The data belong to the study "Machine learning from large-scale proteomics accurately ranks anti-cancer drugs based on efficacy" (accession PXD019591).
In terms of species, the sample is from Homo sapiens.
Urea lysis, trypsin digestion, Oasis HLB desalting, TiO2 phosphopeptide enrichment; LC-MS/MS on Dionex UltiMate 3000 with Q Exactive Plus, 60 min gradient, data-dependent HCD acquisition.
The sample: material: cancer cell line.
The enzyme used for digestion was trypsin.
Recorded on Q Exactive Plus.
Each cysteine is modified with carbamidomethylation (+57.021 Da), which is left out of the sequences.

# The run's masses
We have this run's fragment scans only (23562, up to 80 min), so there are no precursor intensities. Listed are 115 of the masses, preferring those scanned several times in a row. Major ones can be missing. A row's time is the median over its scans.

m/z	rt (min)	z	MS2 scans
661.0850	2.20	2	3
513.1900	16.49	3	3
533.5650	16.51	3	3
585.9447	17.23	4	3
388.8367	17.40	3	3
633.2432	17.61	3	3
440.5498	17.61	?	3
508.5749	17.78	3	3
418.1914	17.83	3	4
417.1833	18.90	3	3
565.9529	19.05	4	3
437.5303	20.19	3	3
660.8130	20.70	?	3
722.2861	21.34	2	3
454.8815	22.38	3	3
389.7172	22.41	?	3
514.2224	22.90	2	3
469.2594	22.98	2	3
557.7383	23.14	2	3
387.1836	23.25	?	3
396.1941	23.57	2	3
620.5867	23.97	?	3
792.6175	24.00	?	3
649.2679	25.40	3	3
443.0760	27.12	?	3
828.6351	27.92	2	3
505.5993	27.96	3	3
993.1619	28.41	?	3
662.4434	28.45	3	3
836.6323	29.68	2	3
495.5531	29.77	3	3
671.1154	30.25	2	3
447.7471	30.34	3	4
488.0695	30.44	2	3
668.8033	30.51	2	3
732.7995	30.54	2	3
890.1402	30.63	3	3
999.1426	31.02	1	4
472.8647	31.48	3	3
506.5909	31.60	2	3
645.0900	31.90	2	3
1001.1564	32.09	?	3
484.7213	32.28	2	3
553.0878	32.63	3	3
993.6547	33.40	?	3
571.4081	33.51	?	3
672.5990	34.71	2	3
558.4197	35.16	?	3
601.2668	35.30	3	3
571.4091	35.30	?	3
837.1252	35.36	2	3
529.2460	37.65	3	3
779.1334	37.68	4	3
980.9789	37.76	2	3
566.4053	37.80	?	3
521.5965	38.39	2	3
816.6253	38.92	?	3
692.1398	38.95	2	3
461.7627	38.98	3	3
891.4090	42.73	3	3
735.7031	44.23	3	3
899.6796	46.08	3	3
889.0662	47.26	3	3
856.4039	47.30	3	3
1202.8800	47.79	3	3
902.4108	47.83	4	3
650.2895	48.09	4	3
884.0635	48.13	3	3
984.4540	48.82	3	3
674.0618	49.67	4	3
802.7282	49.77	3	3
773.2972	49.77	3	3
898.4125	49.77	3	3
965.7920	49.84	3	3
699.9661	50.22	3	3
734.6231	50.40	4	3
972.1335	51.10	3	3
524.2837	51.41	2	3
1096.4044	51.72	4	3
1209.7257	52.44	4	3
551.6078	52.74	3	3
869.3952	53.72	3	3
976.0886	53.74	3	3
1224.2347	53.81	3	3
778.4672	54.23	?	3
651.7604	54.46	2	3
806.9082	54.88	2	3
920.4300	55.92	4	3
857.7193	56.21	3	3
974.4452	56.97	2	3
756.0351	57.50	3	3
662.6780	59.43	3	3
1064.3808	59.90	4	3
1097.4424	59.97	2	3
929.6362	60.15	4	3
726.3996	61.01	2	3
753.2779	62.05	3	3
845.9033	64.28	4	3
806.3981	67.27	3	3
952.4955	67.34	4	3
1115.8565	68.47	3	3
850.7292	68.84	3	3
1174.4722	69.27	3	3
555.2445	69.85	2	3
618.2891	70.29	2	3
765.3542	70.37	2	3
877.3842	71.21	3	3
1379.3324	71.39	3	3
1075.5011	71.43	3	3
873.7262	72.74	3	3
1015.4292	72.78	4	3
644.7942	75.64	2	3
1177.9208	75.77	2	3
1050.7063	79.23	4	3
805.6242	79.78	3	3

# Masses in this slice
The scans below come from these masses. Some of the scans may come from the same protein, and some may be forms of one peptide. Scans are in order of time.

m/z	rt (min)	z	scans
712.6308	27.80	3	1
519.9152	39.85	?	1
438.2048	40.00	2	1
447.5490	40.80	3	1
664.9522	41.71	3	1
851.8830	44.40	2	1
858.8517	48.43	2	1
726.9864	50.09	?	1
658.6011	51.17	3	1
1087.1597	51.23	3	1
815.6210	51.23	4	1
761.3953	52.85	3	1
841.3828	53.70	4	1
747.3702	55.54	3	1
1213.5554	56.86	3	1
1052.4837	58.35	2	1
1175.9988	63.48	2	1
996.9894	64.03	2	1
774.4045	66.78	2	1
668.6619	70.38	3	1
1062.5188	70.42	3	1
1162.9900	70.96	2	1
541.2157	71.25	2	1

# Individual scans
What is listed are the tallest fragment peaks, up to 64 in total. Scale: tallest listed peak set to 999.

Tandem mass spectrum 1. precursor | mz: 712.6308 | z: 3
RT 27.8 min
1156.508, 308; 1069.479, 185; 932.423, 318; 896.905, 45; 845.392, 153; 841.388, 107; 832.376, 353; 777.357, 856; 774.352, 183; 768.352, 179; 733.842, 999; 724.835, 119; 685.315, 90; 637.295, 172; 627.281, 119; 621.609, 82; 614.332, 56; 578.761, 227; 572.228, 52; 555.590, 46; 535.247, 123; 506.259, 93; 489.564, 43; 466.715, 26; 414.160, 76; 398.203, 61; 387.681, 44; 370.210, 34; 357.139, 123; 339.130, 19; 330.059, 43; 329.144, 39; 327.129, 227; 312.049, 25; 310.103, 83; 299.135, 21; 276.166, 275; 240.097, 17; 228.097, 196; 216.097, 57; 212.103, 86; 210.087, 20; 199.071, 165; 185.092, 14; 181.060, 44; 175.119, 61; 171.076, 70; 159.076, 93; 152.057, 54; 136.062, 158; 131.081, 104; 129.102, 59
Interpretation: SASEQS(+79.97)PNVSHSAHMTETR 0.50; SAS(+79.97)EQSPNVSHSAHMTETR 0.45
Same sequence; the site is what is uncertain.
Peak labels, assuming the first: 131.081 (a2); 159.076 (b2); 175.119 (y1); 212.103 (int PN); 228.097 (b3-H2O); 276.166 (y2); 357.139 (b4-H2O); 387.681 (y6(2+)); 398.203 (int PNVS); 466.715 (y8(2+)); 506.259 (y4); 535.247 (y9(2+)); 572.228 (b6-H3PO4); 578.761 (y10(2+)); 637.295 (y5); 685.315 (y12(2+)); 724.835 (y13-H2O(2+)); 733.842 (y13(2+)); 768.352 (y14-H3PO4(2+)); 774.352 (y6); 832.376 (y15-H3PO4(2+)); 845.392 (y7); 896.905 (y16-H3PO4(2+)); 932.423 (y8); 1069.479 (y9); 1156.508 (y10)

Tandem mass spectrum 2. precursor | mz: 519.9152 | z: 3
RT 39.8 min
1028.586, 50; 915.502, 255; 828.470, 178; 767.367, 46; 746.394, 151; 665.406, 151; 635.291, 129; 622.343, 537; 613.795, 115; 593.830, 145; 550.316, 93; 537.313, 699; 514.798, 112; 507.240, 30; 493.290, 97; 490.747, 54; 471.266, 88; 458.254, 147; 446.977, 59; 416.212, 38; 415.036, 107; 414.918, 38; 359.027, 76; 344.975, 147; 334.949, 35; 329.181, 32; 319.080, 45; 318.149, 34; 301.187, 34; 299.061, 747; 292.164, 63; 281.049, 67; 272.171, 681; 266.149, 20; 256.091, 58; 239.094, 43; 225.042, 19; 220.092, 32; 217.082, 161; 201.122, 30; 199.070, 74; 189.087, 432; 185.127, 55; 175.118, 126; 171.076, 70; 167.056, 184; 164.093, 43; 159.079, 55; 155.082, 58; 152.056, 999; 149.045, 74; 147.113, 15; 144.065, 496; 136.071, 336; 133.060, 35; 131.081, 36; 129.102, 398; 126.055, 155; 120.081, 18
Interpretation: DTGSALSYKPVS(+79.97)PR 0.99
Peak labels: 175.118 (y1); 185.127 (int AL); 189.087 (a2); 199.070 (b2-H2O); 201.122 (int LS); 217.082 (b2); 256.091 (b3-H2O); 272.171 (y2); 292.164 (int YK); 318.149 (y5(2+)); 329.181 (int GSAL); 458.254 (y8-H3PO4(2+)); 507.240 (y8(2+)); 514.798 (y9-H3PO4(2+)); 537.313 (y5-H3PO4); 550.316 (y10-H3PO4(2+)); 593.830 (y11-H3PO4(2+)); 622.343 (y12-H3PO4(2+)); 635.291 (y5); 665.406 (y6-H3PO4); 828.470 (y7-H3PO4); 915.502 (y8-H3PO4); 1028.586 (y9-H3PO4)

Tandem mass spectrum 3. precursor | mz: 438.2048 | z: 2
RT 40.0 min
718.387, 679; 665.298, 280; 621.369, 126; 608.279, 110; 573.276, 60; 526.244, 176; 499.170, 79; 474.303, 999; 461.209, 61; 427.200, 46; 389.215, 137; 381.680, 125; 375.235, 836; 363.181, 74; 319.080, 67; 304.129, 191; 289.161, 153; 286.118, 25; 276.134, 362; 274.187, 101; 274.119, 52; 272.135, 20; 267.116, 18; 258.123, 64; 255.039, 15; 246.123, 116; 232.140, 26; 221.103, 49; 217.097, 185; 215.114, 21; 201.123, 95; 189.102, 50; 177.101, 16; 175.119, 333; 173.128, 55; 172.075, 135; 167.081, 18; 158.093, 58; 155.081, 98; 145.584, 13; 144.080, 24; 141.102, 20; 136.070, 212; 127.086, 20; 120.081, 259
Interpretation: SS(+79.97)FVTVR 0.50; S(+79.97)SFVTVR 0.45
Same sequence; the site is what is uncertain.
Peak labels, assuming the first: 120.081 (Imm-F); 158.093 (y1-NH3); 173.128 (int VT-CO); 175.119 (y1); 201.123 (int VT); 255.039 (b2); 274.187 (y2); 304.129 (b3-H3PO4); 375.235 (y3); 389.215 (p-H3PO4(2+)); 474.303 (y4); 621.369 (y5)

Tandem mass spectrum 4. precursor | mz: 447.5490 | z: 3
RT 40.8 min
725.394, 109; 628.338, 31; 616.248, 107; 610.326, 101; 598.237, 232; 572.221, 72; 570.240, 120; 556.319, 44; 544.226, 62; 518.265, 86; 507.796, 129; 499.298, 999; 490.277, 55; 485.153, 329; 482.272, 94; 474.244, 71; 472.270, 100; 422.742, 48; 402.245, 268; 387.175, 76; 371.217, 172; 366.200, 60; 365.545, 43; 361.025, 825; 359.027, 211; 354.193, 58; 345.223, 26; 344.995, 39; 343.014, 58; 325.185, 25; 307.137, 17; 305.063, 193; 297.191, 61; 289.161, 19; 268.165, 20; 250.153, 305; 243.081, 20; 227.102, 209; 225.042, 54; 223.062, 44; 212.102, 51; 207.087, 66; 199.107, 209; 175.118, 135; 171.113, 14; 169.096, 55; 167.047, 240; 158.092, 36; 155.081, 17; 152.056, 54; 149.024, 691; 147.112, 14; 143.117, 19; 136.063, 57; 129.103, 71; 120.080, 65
Interpretation: HS(+79.97)PTLPEPGGLR 0.99
Peak labels: 143.117 (int GL-CO); 155.081 (int PG); 158.092 (y1-NH3); 171.113 (int GL); 175.118 (y1); 199.107 (int PT); 207.087 (b2-H3PO4); 212.102 (int PGG); 227.102 (int PE); 243.081 (b4-H2O(2+)); 250.153 (y5(2+)); 305.063 (b2); 325.185 (int PGGL); 345.223 (y3); 354.193 (y7-H2O(2+)); 402.245 (y4); 482.272 (y5-NH3); 485.153 (b4-H2O); 499.298 (y5); 518.265 (b5-H3PO4); 598.237 (b5-H2O); 610.326 (y6-H2O); 616.248 (b5); 628.338 (y6); 725.394 (y7)

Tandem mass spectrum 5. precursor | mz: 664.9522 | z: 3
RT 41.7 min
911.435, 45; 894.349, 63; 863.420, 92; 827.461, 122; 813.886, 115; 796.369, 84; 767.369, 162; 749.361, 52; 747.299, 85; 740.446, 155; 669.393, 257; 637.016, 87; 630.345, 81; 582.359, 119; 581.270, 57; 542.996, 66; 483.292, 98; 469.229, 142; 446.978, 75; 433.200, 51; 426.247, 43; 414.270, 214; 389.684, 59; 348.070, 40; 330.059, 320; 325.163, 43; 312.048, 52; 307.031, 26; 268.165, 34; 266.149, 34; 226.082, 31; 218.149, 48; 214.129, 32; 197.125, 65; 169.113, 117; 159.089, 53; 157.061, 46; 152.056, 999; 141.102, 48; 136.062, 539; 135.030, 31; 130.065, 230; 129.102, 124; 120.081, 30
Interpretation: GRWS(+79.97)PTESSSASVS(+79.97)PVAK 0.98
Peak labels: 129.102 (y1-H2O); 214.129 (b2); 218.149 (y2); 268.165 (int PVA); 414.270 (y4); 469.229 (b4-H3PO4); 483.292 (y5-H3PO4); 581.270 (y5); 582.359 (y6-H3PO4); 669.393 (y7-H3PO4); 747.299 (b6-H2O); 749.361 (y7-H2O); 767.369 (y7); 796.369 (b7-H3PO4); 827.461 (y9-H3PO4); 894.349 (b7)

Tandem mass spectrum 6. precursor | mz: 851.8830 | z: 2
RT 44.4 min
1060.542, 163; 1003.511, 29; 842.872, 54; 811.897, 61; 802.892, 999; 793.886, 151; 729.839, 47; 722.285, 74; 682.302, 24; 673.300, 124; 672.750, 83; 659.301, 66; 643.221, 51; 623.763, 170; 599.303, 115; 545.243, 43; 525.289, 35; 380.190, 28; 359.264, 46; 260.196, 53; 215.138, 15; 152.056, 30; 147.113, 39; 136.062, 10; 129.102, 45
Interpretation: (-17.03)-QNS(+79.97)LHGSFHSADVLK 0.90
Peak labels: 129.102 (y1-H2O); 147.113 (y1); 260.196 (y2); 359.264 (y3); 545.243 (b5-H3PO4); 599.303 (y11(2+)); 623.763 (b12-H3PO4(2+)); 643.221 (b5); 672.750 (b12(2+)); 673.300 (b13-H3PO4(2+)); 722.285 (b13(2+)); 729.839 (b14-H3PO4(2+)); 802.892 (p-H3PO4(2+)); 842.872 (p-H2O(2+)); 1003.511 (y9); 1060.542 (y10)

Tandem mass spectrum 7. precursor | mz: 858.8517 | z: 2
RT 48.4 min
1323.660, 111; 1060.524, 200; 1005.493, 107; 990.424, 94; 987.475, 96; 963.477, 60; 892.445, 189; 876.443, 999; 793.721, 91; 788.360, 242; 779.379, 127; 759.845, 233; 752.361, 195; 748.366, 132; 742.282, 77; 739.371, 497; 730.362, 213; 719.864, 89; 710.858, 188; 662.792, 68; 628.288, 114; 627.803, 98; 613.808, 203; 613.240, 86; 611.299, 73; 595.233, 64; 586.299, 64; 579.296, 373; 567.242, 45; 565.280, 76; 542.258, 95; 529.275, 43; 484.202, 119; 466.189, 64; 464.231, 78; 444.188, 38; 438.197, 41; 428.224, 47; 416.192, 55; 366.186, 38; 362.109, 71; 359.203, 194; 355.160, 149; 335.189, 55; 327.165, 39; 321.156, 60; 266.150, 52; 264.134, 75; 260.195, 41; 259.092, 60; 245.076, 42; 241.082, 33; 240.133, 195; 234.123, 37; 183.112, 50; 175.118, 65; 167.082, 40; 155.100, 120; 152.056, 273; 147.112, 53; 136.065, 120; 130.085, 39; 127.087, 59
Interpretation: S(+79.97)LGDEEEPPAFESTK selected as M+1 0.90
Peak labels: 130.085 (y1-NH3); 147.112 (y1); 183.112 (b2-H3PO4); 240.133 (b3-H3PO4); 266.150 (int PPA); 335.189 (y3); 355.160 (b4-H3PO4); 464.231 (y4); 484.202 (b5-H3PO4); 542.258 (int PPAFE); 611.299 (y5); 613.240 (b6-H3PO4); 742.282 (b7-H3PO4); 779.379 (y7); 876.443 (y8); 987.475 (y9-H2O); 1005.493 (y9)

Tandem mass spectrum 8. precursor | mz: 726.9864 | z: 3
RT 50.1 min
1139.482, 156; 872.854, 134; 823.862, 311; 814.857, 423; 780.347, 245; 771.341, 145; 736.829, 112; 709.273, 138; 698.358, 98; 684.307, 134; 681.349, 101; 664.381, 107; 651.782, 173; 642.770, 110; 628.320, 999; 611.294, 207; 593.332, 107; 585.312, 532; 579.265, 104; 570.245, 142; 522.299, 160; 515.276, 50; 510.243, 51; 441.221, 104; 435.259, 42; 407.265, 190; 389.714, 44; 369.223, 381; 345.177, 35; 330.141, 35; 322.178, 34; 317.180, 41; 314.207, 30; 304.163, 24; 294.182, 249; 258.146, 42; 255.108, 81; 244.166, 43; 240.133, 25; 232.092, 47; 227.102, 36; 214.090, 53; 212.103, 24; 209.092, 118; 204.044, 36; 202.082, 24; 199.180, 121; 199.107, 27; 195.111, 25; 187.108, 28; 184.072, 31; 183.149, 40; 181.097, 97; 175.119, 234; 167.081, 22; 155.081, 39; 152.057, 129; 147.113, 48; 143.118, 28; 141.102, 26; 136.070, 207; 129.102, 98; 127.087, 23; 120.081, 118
Interpretation: (-17.03)-QPLLSSGLYSSGSHSSS(+79.97)HER 0.75; (-17.03)-QPLLSSGLYSSGSHSS(+79.97)SHER 0.10; (-17.03)-QPLLSSGLYSSGSHS(+79.97)SSHER 0.10
Same sequence; the site is what is uncertain.
Peak labels, assuming the first: 175.119 (y1); 181.097 (a2); 209.092 (b2); 232.092 (int SSG); 240.133 (int SGL-H2O); 258.146 (int SGL); 294.182 (a3); 304.163 (y2); 314.207 (int LLS); 322.178 (b3); 345.177 (int LSSG); 407.265 (a4); 435.259 (b4); 441.221 (y3); 510.243 (y4-H3PO4); 522.299 (b5); 570.245 (y11-H3PO4(2+)); 651.782 (y12-H3PO4(2+)); 684.307 (y6-H3PO4); 736.829 (y14-H3PO4(2+)); 780.347 (y15-H3PO4(2+)); 823.862 (y16-H3PO4(2+)); 872.854 (y16(2+)); 1139.482 (y11-H3PO4)

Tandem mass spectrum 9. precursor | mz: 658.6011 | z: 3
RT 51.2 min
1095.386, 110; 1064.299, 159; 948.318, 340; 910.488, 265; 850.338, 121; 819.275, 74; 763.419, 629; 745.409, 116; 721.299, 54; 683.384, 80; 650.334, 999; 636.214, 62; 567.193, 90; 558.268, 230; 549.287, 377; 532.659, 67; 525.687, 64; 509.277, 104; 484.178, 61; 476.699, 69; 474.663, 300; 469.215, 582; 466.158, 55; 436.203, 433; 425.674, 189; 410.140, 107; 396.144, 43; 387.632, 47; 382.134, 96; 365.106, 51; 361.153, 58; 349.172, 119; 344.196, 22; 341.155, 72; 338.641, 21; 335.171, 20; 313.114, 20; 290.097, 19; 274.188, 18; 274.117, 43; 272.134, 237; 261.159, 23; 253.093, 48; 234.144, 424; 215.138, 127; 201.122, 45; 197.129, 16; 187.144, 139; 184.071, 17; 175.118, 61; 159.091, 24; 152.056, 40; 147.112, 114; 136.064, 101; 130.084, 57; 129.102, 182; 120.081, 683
Interpretation: RDS(+79.97)QS(+79.97)SNEFLTISDSK 0.55; RDS(+79.97)QSS(+79.97)NEFLTISDSK 0.45
Same sequence; the site is what is uncertain.
Peak labels, assuming the first: 120.081 (Imm-F); 129.102 (y1-H2O); 130.084 (y1-NH3); 147.112 (y1); 187.144 (int LT-CO); 197.129 (int LT-H2O); 201.122 (int IS); 215.138 (int LT); 234.144 (y2); 261.159 (int FL); 272.134 (b2); 290.097 (int SDS); 341.155 (b3-H3PO4); 349.172 (y3); 436.203 (y4); 469.215 (b4-H3PO4); 532.659 (b8(2+)); 549.287 (y5); 567.193 (b4); 636.214 (b5-H3PO4); 650.334 (y6); 745.409 (y7-H2O); 763.419 (y7); 910.488 (y8); 1064.299 (b8)

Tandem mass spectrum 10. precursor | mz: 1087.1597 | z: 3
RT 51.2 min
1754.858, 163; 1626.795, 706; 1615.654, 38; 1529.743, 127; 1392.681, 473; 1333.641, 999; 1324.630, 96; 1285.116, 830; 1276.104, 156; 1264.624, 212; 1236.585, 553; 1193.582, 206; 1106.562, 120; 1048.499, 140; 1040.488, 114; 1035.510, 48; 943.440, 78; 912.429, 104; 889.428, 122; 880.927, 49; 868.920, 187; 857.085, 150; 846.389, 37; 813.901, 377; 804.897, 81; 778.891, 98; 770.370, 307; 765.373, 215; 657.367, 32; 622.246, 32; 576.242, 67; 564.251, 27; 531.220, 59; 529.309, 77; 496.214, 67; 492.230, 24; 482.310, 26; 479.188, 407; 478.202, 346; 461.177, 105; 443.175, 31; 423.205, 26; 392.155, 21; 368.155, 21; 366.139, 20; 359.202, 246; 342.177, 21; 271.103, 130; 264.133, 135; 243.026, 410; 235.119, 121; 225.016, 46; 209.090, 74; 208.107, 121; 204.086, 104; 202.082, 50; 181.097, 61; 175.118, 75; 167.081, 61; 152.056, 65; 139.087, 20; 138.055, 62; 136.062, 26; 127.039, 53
Interpretation: QPSNS(+79.97)PPPMSSAMIQPHGAASSSQFQGLPSR 0.65; QPS(+79.97)NSPPPMSSAMIQPHGAASSSQFQGLPSR 0.35
Same sequence; the site is what is uncertain.
Peak labels, assuming the first: 175.118 (y1); 202.082 (int SN); 208.107 (b2-H2O); 209.090 (b2-NH3); 235.119 (int PH); 342.177 (y3-NH3); 359.202 (y3); 423.205 (int PPPM); 496.214 (b5-H3PO4); 529.309 (y5); 657.367 (y6); 765.373 (y15(2+)); 804.897 (y16-H2O(2+)); 813.901 (y16(2+)); 868.920 (y17-H2O(2+)); 1035.510 (y20(2+)); 1106.562 (y10); 1193.582 (y11); 1236.585 (y24(2+)); 1264.624 (y12); 1276.104 (y25-H2O(2+)); 1285.116 (y25(2+)); 1324.630 (y26-H2O(2+)); 1333.641 (y26(2+)); 1392.681 (y14); 1529.743 (y15); 1615.654 (b15-H2O); 1626.795 (y16); 1754.858 (y17)

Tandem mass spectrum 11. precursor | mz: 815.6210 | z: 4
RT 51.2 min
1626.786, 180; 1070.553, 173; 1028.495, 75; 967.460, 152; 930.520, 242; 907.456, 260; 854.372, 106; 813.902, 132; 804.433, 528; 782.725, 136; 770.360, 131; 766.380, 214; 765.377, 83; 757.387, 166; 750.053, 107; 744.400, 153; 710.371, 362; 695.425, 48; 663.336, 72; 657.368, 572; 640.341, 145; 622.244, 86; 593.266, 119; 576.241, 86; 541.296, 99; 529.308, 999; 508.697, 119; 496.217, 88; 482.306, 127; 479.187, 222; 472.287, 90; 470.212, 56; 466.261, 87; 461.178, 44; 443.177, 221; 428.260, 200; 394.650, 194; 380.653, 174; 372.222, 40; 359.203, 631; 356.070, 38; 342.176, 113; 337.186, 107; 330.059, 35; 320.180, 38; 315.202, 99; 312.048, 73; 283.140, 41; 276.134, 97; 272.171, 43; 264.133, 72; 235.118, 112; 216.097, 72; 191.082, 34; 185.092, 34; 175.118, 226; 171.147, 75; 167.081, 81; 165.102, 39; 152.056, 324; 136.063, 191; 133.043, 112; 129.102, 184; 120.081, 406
Interpretation: QPSNS(+79.97)PPPMSSAMIQPHGAASSSQFQGLPSR 0.75; QPS(+79.97)NSPPPMSSAMIQPHGAASSSQFQGLPSR 0.10
Same sequence; the site is what is uncertain.
Peak labels, assuming the first: 120.081 (Imm-F); 167.081 (int PS-H2O); 175.118 (y1); 185.092 (int PS); 216.097 (int SQ); 235.118 (int PH); 276.134 (int QF); 320.180 (y6-H2O(2+)); 342.176 (y3-NH3); 359.203 (y3); 472.287 (y4); 496.217 (b5-H3PO4); 529.308 (y5); 593.266 (b6-H3PO4); 640.341 (y6-NH3); 657.368 (y6); 765.377 (y15(2+)); 804.433 (y7); 813.902 (y16(2+)); 1626.786 (y16)

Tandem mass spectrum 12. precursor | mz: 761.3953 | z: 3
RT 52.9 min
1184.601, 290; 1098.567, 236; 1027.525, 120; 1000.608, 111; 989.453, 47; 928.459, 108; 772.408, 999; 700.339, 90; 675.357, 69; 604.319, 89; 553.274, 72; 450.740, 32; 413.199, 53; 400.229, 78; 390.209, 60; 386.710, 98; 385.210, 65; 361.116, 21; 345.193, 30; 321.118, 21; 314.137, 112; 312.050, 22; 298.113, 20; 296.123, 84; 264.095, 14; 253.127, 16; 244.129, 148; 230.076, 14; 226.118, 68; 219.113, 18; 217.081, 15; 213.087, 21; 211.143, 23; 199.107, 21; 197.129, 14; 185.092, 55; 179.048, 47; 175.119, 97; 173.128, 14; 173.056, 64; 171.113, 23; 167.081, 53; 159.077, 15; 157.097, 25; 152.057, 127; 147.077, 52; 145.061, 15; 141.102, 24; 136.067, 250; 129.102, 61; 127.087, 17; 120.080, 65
Interpretation: SPLRPT(+79.97)PVVAPSEVPAGFPQR 0.50; S(+79.97)PLRPTPVVAPSEVPAGFPQR 0.40
Same sequence; the site is what is uncertain.
Peak labels, assuming the first: 120.080 (Imm-F); 157.097 (a2); 167.081 (b2-H2O); 171.113 (int VA); 175.119 (y1); 185.092 (b2); 197.129 (int PV); 211.143 (int PL); 217.081 (int SE); 226.118 (int PQ); 386.710 (y7(2+)); 400.229 (y3); 413.199 (int PSEV); 604.319 (y5); 675.357 (y6); 772.408 (y7); 928.459 (b8); 1027.525 (b9); 1098.567 (b10); 1184.601 (y11)

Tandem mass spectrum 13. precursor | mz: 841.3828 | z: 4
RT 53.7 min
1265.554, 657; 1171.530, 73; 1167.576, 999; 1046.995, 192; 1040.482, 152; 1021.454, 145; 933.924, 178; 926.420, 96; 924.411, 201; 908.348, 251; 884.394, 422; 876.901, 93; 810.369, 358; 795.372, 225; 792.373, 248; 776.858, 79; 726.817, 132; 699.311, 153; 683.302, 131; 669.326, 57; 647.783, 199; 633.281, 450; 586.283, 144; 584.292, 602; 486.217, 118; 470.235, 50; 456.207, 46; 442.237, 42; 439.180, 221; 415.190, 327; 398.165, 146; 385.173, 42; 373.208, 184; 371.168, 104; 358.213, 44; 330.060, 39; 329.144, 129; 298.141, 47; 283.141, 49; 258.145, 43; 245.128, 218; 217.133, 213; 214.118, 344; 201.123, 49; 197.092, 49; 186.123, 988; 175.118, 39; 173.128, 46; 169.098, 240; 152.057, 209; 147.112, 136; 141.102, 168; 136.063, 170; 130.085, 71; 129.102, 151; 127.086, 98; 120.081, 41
Interpretation: NVDSLSAPHNHPPEDPFGSVPFISHSGS(+79.97)PEK 0.75; NVDSLSAPHNHPPEDPFGSVPFISHS(+79.97)GSPEK 0.10
Same sequence; the site is what is uncertain.
Peak labels, assuming the first: 120.081 (Imm-F); 129.102 (y1-H2O); 130.085 (y1-NH3); 141.102 (int AP-CO); 147.112 (y1); 169.098 (int AP); 173.128 (int SL-CO); 186.123 (a2); 197.092 (b2-NH3); 201.123 (int SL); 214.118 (b2); 217.133 (int PF-CO); 245.128 (int PF); 258.145 (y2-H2O); 329.144 (b3); 358.213 (int PFI); 373.208 (y3); 398.165 (b4-H2O); 439.180 (int PPED); 486.217 (int PHNH); 584.292 (y11-H3PO4(2+)); 586.283 (y6-H3PO4); 633.281 (y11(2+)); 683.302 (int PPEDPF); 810.369 (y8-H3PO4); 876.901 (y16(2+)); 908.348 (y8); 1040.482 (b20-H2O(2+)); 1046.995 (y20-H3PO4(2+)); 1167.576 (y11-H3PO4); 1265.554 (y11)

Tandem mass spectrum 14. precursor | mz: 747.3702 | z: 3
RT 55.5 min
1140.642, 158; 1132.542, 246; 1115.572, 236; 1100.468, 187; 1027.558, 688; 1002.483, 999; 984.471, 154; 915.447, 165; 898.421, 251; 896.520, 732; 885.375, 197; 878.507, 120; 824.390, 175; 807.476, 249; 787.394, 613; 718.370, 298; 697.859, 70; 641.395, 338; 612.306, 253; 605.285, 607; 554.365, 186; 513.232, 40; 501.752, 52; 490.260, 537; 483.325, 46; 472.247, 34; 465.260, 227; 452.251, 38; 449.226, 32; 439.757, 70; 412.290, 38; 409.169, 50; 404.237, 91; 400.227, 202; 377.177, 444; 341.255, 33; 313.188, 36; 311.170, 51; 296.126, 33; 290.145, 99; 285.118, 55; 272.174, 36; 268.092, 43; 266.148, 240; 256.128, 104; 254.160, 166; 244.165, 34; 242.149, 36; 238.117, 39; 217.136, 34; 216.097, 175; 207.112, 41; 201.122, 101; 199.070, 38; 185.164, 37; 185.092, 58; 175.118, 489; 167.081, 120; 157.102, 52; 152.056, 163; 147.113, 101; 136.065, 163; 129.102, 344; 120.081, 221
Interpretation: KLVAAASPSAMLSQS(+79.97)LDLSDR 0.99
Peak labels: 167.081 (int SP-H2O); 175.118 (y1); 185.092 (int SP); 201.122 (int LS); 216.097 (int SQ); 238.117 (int ASP-H2O); 242.149 (int VAA); 256.128 (int ASP); 290.145 (y2); 313.188 (int VAAA); 341.255 (b3); 377.177 (y3); 404.237 (b9-H2O(2+)); 412.290 (b4); 439.757 (b10-H2O(2+)); 472.247 (y4-H2O); 483.325 (b5); 490.260 (y4); 554.365 (b6); 605.285 (y5); 641.395 (b7); 718.370 (y6); 787.394 (y7-H3PO4); 807.476 (b9-H2O); 878.507 (b10-H2O); 885.375 (y7); 896.520 (b10); 915.447 (y8-H3PO4); 1002.483 (y9-H3PO4); 1027.558 (b11); 1100.468 (y9); 1115.572 (y10-H3PO4); 1140.642 (b12)

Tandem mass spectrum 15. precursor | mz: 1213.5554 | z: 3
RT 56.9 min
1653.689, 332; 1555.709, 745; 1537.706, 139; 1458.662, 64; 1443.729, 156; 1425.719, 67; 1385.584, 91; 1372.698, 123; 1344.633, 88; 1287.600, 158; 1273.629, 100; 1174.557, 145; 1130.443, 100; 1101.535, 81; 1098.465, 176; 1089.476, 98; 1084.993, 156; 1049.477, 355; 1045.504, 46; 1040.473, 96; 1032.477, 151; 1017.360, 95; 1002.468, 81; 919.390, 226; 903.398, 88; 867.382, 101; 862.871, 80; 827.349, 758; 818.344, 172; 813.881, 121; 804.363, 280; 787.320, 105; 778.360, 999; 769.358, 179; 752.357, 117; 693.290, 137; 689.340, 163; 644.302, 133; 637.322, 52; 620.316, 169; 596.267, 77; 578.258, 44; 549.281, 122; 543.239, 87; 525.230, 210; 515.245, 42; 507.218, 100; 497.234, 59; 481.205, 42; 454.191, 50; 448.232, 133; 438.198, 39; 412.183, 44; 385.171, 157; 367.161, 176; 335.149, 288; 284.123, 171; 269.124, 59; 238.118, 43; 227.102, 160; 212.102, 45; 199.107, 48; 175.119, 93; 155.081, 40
Interpretation: LASPSGSTSSGLEVVAPEGTSAPGGGPGTLDDS(+79.97)ATICR 0.99
Peak labels: 155.081 (int PG); 175.119 (y1); 199.107 (int PE-CO); 212.102 (int PGG); 227.102 (int PE); 269.124 (int PGGG); 284.123 (int PEG); 335.149 (y2); 385.171 (int PEGT); 448.232 (y3); 543.239 (int PEGTSA); 549.281 (y4); 620.316 (y5); 644.302 (y12-H3PO4(2+)); 689.340 (y6-H3PO4); 693.290 (y12(2+)); 778.360 (y16-H3PO4(2+)); 787.320 (y6); 804.363 (y7-H3PO4); 813.881 (y17-H3PO4(2+)); 818.344 (y16-H2O(2+)); 827.349 (y16(2+)); 862.871 (y17(2+)); 919.390 (y8-H3PO4); 1017.360 (y8); 1032.477 (y9-H3PO4); 1045.504 (b12); 1049.477 (y22-H3PO4(2+)); 1084.993 (y23-H3PO4(2+)); 1098.465 (y22(2+)); 1130.443 (y9); 1174.557 (b13); 1273.629 (b14); 1287.600 (y12-H3PO4); 1344.633 (y13-H3PO4); 1372.698 (b15); 1385.584 (y12); 1425.719 (b16-H2O); 1443.729 (b16); 1458.662 (y15-H3PO4); 1555.709 (y16-H3PO4); 1653.689 (y16)

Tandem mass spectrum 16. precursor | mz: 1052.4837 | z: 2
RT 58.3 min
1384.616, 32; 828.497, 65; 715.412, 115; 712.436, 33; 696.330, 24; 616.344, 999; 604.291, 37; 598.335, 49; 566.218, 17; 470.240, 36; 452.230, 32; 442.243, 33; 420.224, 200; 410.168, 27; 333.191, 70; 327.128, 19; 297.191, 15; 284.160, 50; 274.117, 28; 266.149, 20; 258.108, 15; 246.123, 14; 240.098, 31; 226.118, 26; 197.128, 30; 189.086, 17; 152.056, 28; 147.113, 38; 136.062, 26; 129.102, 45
Interpretation: STSSTSSGSNS(+79.97)NVLVPVSWK 0.20; STSSTSSGS(+79.97)NSNVLVPVSWK 0.15; STS(+79.97)STSSGSNSNVLVPVSWK 0.15; STSSTSS(+79.97)GSNSNVLVPVSWK 0.10
Same sequence; the site is what is uncertain.
Peak labels, assuming the first: 129.102 (y1-H2O); 147.113 (y1); 189.086 (b2); 197.128 (int VP); 246.123 (int SW-CO); 258.108 (b3-H2O); 266.149 (int PVS-H2O); 274.117 (int SW); 284.160 (int PVS); 333.191 (y2); 420.224 (y3); 470.240 (int PVSW); 598.335 (y5-H2O); 616.344 (y5); 715.412 (y6); 828.497 (y7)

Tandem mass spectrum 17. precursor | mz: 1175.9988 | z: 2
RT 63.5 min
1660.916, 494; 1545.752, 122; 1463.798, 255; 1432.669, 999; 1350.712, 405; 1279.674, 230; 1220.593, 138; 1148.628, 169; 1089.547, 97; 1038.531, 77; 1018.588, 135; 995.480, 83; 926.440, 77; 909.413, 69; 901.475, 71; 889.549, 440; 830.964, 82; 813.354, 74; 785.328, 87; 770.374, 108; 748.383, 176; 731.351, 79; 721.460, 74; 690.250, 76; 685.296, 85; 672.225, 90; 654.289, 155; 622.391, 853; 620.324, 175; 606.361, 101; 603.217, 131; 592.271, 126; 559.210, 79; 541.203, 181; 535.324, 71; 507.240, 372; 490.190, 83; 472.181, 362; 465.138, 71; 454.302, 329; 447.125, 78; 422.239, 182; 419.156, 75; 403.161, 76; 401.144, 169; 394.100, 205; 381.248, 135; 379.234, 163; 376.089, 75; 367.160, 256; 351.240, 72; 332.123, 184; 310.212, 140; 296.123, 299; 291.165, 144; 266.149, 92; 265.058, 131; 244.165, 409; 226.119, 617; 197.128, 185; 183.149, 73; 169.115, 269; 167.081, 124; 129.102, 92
Interpretation: MSSFDAS(+79.97)LPDMNNLQISEGSK 0.40; MS(+79.97)SFDASLPDMNNLQISEGSK 0.25; MSS(+79.97)FDASLPDMNNLQISEGSK 0.25
Same sequence; the site is what is uncertain.
Peak labels, assuming the first: 129.102 (y1-H2O); 291.165 (y3); 507.240 (y5); 620.324 (y6); 731.351 (y7-NH3); 748.383 (y7); 1089.547 (y10); 1220.593 (y11); 1432.669 (y13); 1545.752 (y14)

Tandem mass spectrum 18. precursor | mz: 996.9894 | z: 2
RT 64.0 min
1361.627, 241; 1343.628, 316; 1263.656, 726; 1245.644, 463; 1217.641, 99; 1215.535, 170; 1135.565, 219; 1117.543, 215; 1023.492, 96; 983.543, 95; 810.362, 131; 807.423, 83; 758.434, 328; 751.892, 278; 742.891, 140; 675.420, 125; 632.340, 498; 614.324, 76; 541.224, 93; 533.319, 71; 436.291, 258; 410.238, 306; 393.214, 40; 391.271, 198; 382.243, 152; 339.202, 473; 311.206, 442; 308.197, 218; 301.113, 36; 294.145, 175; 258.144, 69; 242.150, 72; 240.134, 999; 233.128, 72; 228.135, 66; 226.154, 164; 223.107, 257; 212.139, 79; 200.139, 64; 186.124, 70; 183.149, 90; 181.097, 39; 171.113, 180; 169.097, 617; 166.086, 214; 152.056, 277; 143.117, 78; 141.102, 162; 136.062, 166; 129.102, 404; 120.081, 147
Interpretation: KPPLPS(+79.97)SASESSLPAAVAGF 0.30; KPPLPSS(+79.97)ASESSLPAAVAGF 0.25; KPPLPSSAS(+79.97)ESSLPAAVAGF 0.20; KPPLPSSASES(+79.97)SLPAAVAGF 0.15
Same sequence; the site is what is uncertain.
Peak labels, assuming the first: 120.081 (Imm-F); 166.086 (y1); 223.107 (y2); 226.154 (b2); 228.135 (int VAG); 240.134 (int PAA); 242.150 (int AAV); 294.145 (y3); 308.197 (int PPL); 339.202 (int PAAV); 393.214 (y4); 410.238 (int PAAVA); 436.291 (b4); 632.340 (y7); 751.892 (b16-H3PO4(2+)); 1117.543 (y12-H2O); 1135.565 (y12); 1263.656 (b13-H3PO4); 1343.628 (b13-H2O); 1361.627 (b13)

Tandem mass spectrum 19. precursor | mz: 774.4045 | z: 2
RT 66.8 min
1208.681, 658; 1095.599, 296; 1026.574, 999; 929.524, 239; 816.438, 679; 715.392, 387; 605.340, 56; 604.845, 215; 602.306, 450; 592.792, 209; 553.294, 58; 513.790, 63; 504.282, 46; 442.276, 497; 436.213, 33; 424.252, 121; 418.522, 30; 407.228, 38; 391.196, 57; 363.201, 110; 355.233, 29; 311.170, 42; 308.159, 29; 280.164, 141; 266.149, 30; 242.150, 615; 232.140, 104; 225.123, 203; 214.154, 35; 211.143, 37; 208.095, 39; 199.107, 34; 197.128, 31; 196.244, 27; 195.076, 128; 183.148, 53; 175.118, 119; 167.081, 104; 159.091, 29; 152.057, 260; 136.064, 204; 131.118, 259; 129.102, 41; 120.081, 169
Interpretation: LQLS(+79.97)PLTLCPLGR 0.99
Peak labels: 175.118 (y1); 183.148 (int PL-CO); 211.143 (int PL); 214.154 (a2); 225.123 (b2-NH3); 232.140 (y2); 242.150 (b2); 355.233 (b3); 424.252 (b4-H3PO4); 442.276 (y4); 513.790 (y9(2+)); 602.306 (y5); 604.845 (y11-H3PO4(2+)); 715.392 (y6); 816.438 (y7); 929.524 (y8); 1026.574 (y9); 1095.599 (y10-H3PO4); 1208.681 (y11-H3PO4)

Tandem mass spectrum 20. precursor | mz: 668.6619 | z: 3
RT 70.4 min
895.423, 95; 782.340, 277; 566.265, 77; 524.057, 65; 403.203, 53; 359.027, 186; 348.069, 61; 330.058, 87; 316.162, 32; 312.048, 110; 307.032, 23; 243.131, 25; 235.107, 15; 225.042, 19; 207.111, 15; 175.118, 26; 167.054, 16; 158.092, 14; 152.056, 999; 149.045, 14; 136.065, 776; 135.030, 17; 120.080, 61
Interpretation: FSVLELQEYLDTYNNR 0.90
Peak labels: 120.080 (Imm-F); 158.092 (y1-NH3); 175.118 (y1); 207.111 (a2); 235.107 (b2); 316.162 (b3-H2O); 403.203 (y3); 566.265 (y4); 782.340 (y6); 895.423 (y7)

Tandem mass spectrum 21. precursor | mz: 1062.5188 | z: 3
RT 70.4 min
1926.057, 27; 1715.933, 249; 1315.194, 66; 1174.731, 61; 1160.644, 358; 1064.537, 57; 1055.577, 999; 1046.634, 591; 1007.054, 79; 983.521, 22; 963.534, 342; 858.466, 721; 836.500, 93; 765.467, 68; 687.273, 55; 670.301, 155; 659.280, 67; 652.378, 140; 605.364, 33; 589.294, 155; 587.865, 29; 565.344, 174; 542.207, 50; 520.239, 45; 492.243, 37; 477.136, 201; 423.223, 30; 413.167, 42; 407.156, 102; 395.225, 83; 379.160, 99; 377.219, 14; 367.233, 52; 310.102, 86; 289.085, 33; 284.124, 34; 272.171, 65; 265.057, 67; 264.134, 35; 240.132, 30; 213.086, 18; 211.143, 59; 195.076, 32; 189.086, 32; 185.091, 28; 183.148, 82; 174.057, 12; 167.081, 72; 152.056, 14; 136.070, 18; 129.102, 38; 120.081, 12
Interpretation: (+42.01)-MDTPS(+79.97)PDPLPSPLPGEEEKPLALSPPVPR 0.65; (+42.01)-MDT(+79.97)PSPDPLPSPLPGEEEKPLALSPPVPR 0.35
Same sequence; the site is what is uncertain.
Peak labels, assuming the first: 167.081 (int PS-H2O); 174.057 (b1); 183.148 (int PL-CO); 185.091 (int PS); 211.143 (int PL); 213.086 (int PD); 265.057 (int PS(+79.97)); 272.171 (y2); 284.124 (int PGE); 289.085 (b2); 395.225 (int PLPS); 413.167 (int PGEE); 423.223 (int PDPL); 477.136 (int PS(+79.97)PD); 542.207 (int PGEEE); 565.344 (y5); 587.865 (y11(2+)); 605.364 (int PLPSPL); 652.378 (y6); 670.301 (int PGEEEK); 687.273 (int PS(+79.97)PDPL); 765.467 (y7); 836.500 (y8); 858.466 (y16(2+)); 963.534 (y18(2+)); 1007.054 (y19(2+)); 1046.634 (y10); 1055.577 (y20(2+)); 1160.644 (y22(2+)); 1174.731 (y11); 1715.933 (y16); 1926.057 (y18)

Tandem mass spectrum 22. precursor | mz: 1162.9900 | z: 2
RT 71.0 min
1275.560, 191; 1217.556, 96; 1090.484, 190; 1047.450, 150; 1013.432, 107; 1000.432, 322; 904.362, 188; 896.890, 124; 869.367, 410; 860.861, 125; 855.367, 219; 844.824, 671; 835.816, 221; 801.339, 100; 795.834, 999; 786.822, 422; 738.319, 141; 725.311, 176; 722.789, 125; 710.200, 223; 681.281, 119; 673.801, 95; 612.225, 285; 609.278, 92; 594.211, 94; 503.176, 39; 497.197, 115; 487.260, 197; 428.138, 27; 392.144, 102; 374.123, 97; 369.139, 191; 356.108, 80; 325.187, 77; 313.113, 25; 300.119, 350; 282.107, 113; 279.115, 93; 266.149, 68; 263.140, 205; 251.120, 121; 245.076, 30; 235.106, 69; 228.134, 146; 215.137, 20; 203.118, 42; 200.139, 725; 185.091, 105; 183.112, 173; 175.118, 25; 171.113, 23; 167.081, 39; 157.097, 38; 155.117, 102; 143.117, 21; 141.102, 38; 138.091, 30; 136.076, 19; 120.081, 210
Interpretation: NLPSDS(+79.97)QDLGQHGLEEDFML 0.50; NLPS(+79.97)DSQDLGQHGLEEDFML 0.40
Same sequence; the site is what is uncertain.
Peak labels, assuming the first: 120.081 (Imm-F); 200.139 (a2); 228.134 (b2); 263.140 (y2); 282.107 (int PSD-H2O); 300.119 (int PSD); 325.187 (b3); 392.144 (int EDF); 710.200 (int PSDS(+79.97)QD); 1000.432 (y18-H3PO4(2+)); 1090.484 (y9); 1275.560 (y11)

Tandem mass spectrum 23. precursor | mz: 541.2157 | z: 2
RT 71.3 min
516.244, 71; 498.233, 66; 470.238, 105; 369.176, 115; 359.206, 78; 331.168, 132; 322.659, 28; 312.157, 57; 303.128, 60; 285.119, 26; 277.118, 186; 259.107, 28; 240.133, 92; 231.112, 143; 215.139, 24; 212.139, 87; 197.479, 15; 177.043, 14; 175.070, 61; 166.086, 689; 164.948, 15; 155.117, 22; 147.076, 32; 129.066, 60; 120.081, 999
Interpretation: SSQFGS(+79.97)LEF 0.90
Peak labels: 120.081 (Imm-F); 147.076 (a2); 166.086 (y1); 175.070 (b2); 277.118 (y2-H2O); 285.119 (b3-H2O); 303.128 (b3)

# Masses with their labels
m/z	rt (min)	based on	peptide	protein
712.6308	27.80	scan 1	SASEQS(+79.97)PNVSHSAHMTETR (site uncertain)	HIVEP3
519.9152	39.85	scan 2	DTGSALSYKPVS(+79.97)PR	HIVEP3
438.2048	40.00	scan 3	SS(+79.97)FVTVR (site uncertain)	MYO9B
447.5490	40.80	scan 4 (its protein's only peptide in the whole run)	HS(+79.97)PTLPEPGGLR	MEX3D (rests on one peptide)
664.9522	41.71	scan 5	GRWS(+79.97)PTESSSASVS(+79.97)PVAK	HIVEP3
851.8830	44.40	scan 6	(-17.03)-QNS(+79.97)LHGSFHSADVLK	BMP2K
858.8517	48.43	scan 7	S(+79.97)LGDEEEPPAFESTK selected as M+1	HIVEP3
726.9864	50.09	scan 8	(-17.03)-QPLLSSGLYSSGSHSSS(+79.97)HER (site uncertain)	HIVEP3
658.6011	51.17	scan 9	RDS(+79.97)QS(+79.97)SNEFLTISDSK (site uncertain)	BMP2K
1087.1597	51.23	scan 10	QPSNS(+79.97)PPPMSSAMIQPHGAASSSQFQGLPSR (site uncertain)	SIK3
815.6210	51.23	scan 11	QPSNS(+79.97)PPPMSSAMIQPHGAASSSQFQGLPSR (site uncertain)	SIK3
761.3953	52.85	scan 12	SPLRPT(+79.97)PVVAPSEVPAGFPQR (site uncertain)	HLX
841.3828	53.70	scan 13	NVDSLSAPHNHPPEDPFGSVPFISHSGS(+79.97)PEK (site uncertain)	BMP2K
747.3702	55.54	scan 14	KLVAAASPSAMLSQS(+79.97)LDLSDR	MYO9B
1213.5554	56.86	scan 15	LASPSGSTSSGLEVVAPEGTSAPGGGPGTLDDS(+79.97)ATICR	TRIM28
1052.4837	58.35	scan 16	STSSTSSGSNS(+79.97)NVLVPVSWK (only a guess)	FRY, if the peptide is right
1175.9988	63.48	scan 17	MSSFDAS(+79.97)LPDMNNLQISEGSK (site uncertain)	FRY
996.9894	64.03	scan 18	KPPLPS(+79.97)SASESSLPAAVAGF (site uncertain)	PRAM1
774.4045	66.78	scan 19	LQLS(+79.97)PLTLCPLGR	HIVEP3
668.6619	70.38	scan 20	FSVLELQEYLDTYNNR	FRY
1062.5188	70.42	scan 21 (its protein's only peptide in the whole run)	(+42.01)-MDTPS(+79.97)PDPLPSPLPGEEEKPLALSPPVPR (site uncertain)	ZNF524 (rests on one peptide)
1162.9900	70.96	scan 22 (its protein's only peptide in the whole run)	NLPSDS(+79.97)QDLGQHGLEEDFML (site uncertain)	SRGN (rests on one peptide)
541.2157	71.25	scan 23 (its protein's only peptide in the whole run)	SSQFGS(+79.97)LEF	CDC26 (rests on one peptide)

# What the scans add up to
- Scans 1, 2, 5, 7, 8 and 19: 6 peptides of Transcription factor HIVEP3 (HIVEP3, Q5T1R4). These scans cover residues 304-323, 720-734, 991-1009, 1953-1966, 2031-2043 and 2242-2259 of its 2406 residues.
- Scans 3 and 14: 2 peptides of Unconventional myosin-IXb (MYO9B, Q13459). These scans cover residues 1317-1337 and 2049-2055 of its 2157 residues.
- Scans 6, 9 and 13: 3 peptides of BMP-2-inducible protein kinase (BMP2K, Q9NSY1). These scans cover residues 662-692, 1027-1042 and 1105-1119 of its 1161 residues.
- Scans 17 and 20: 2 peptides of Protein furry homolog (FRY, Q5TBA9). These scans cover residues 2573-2593 and 2774-2789 of its 3013 residues. Scan 16 may belong here too.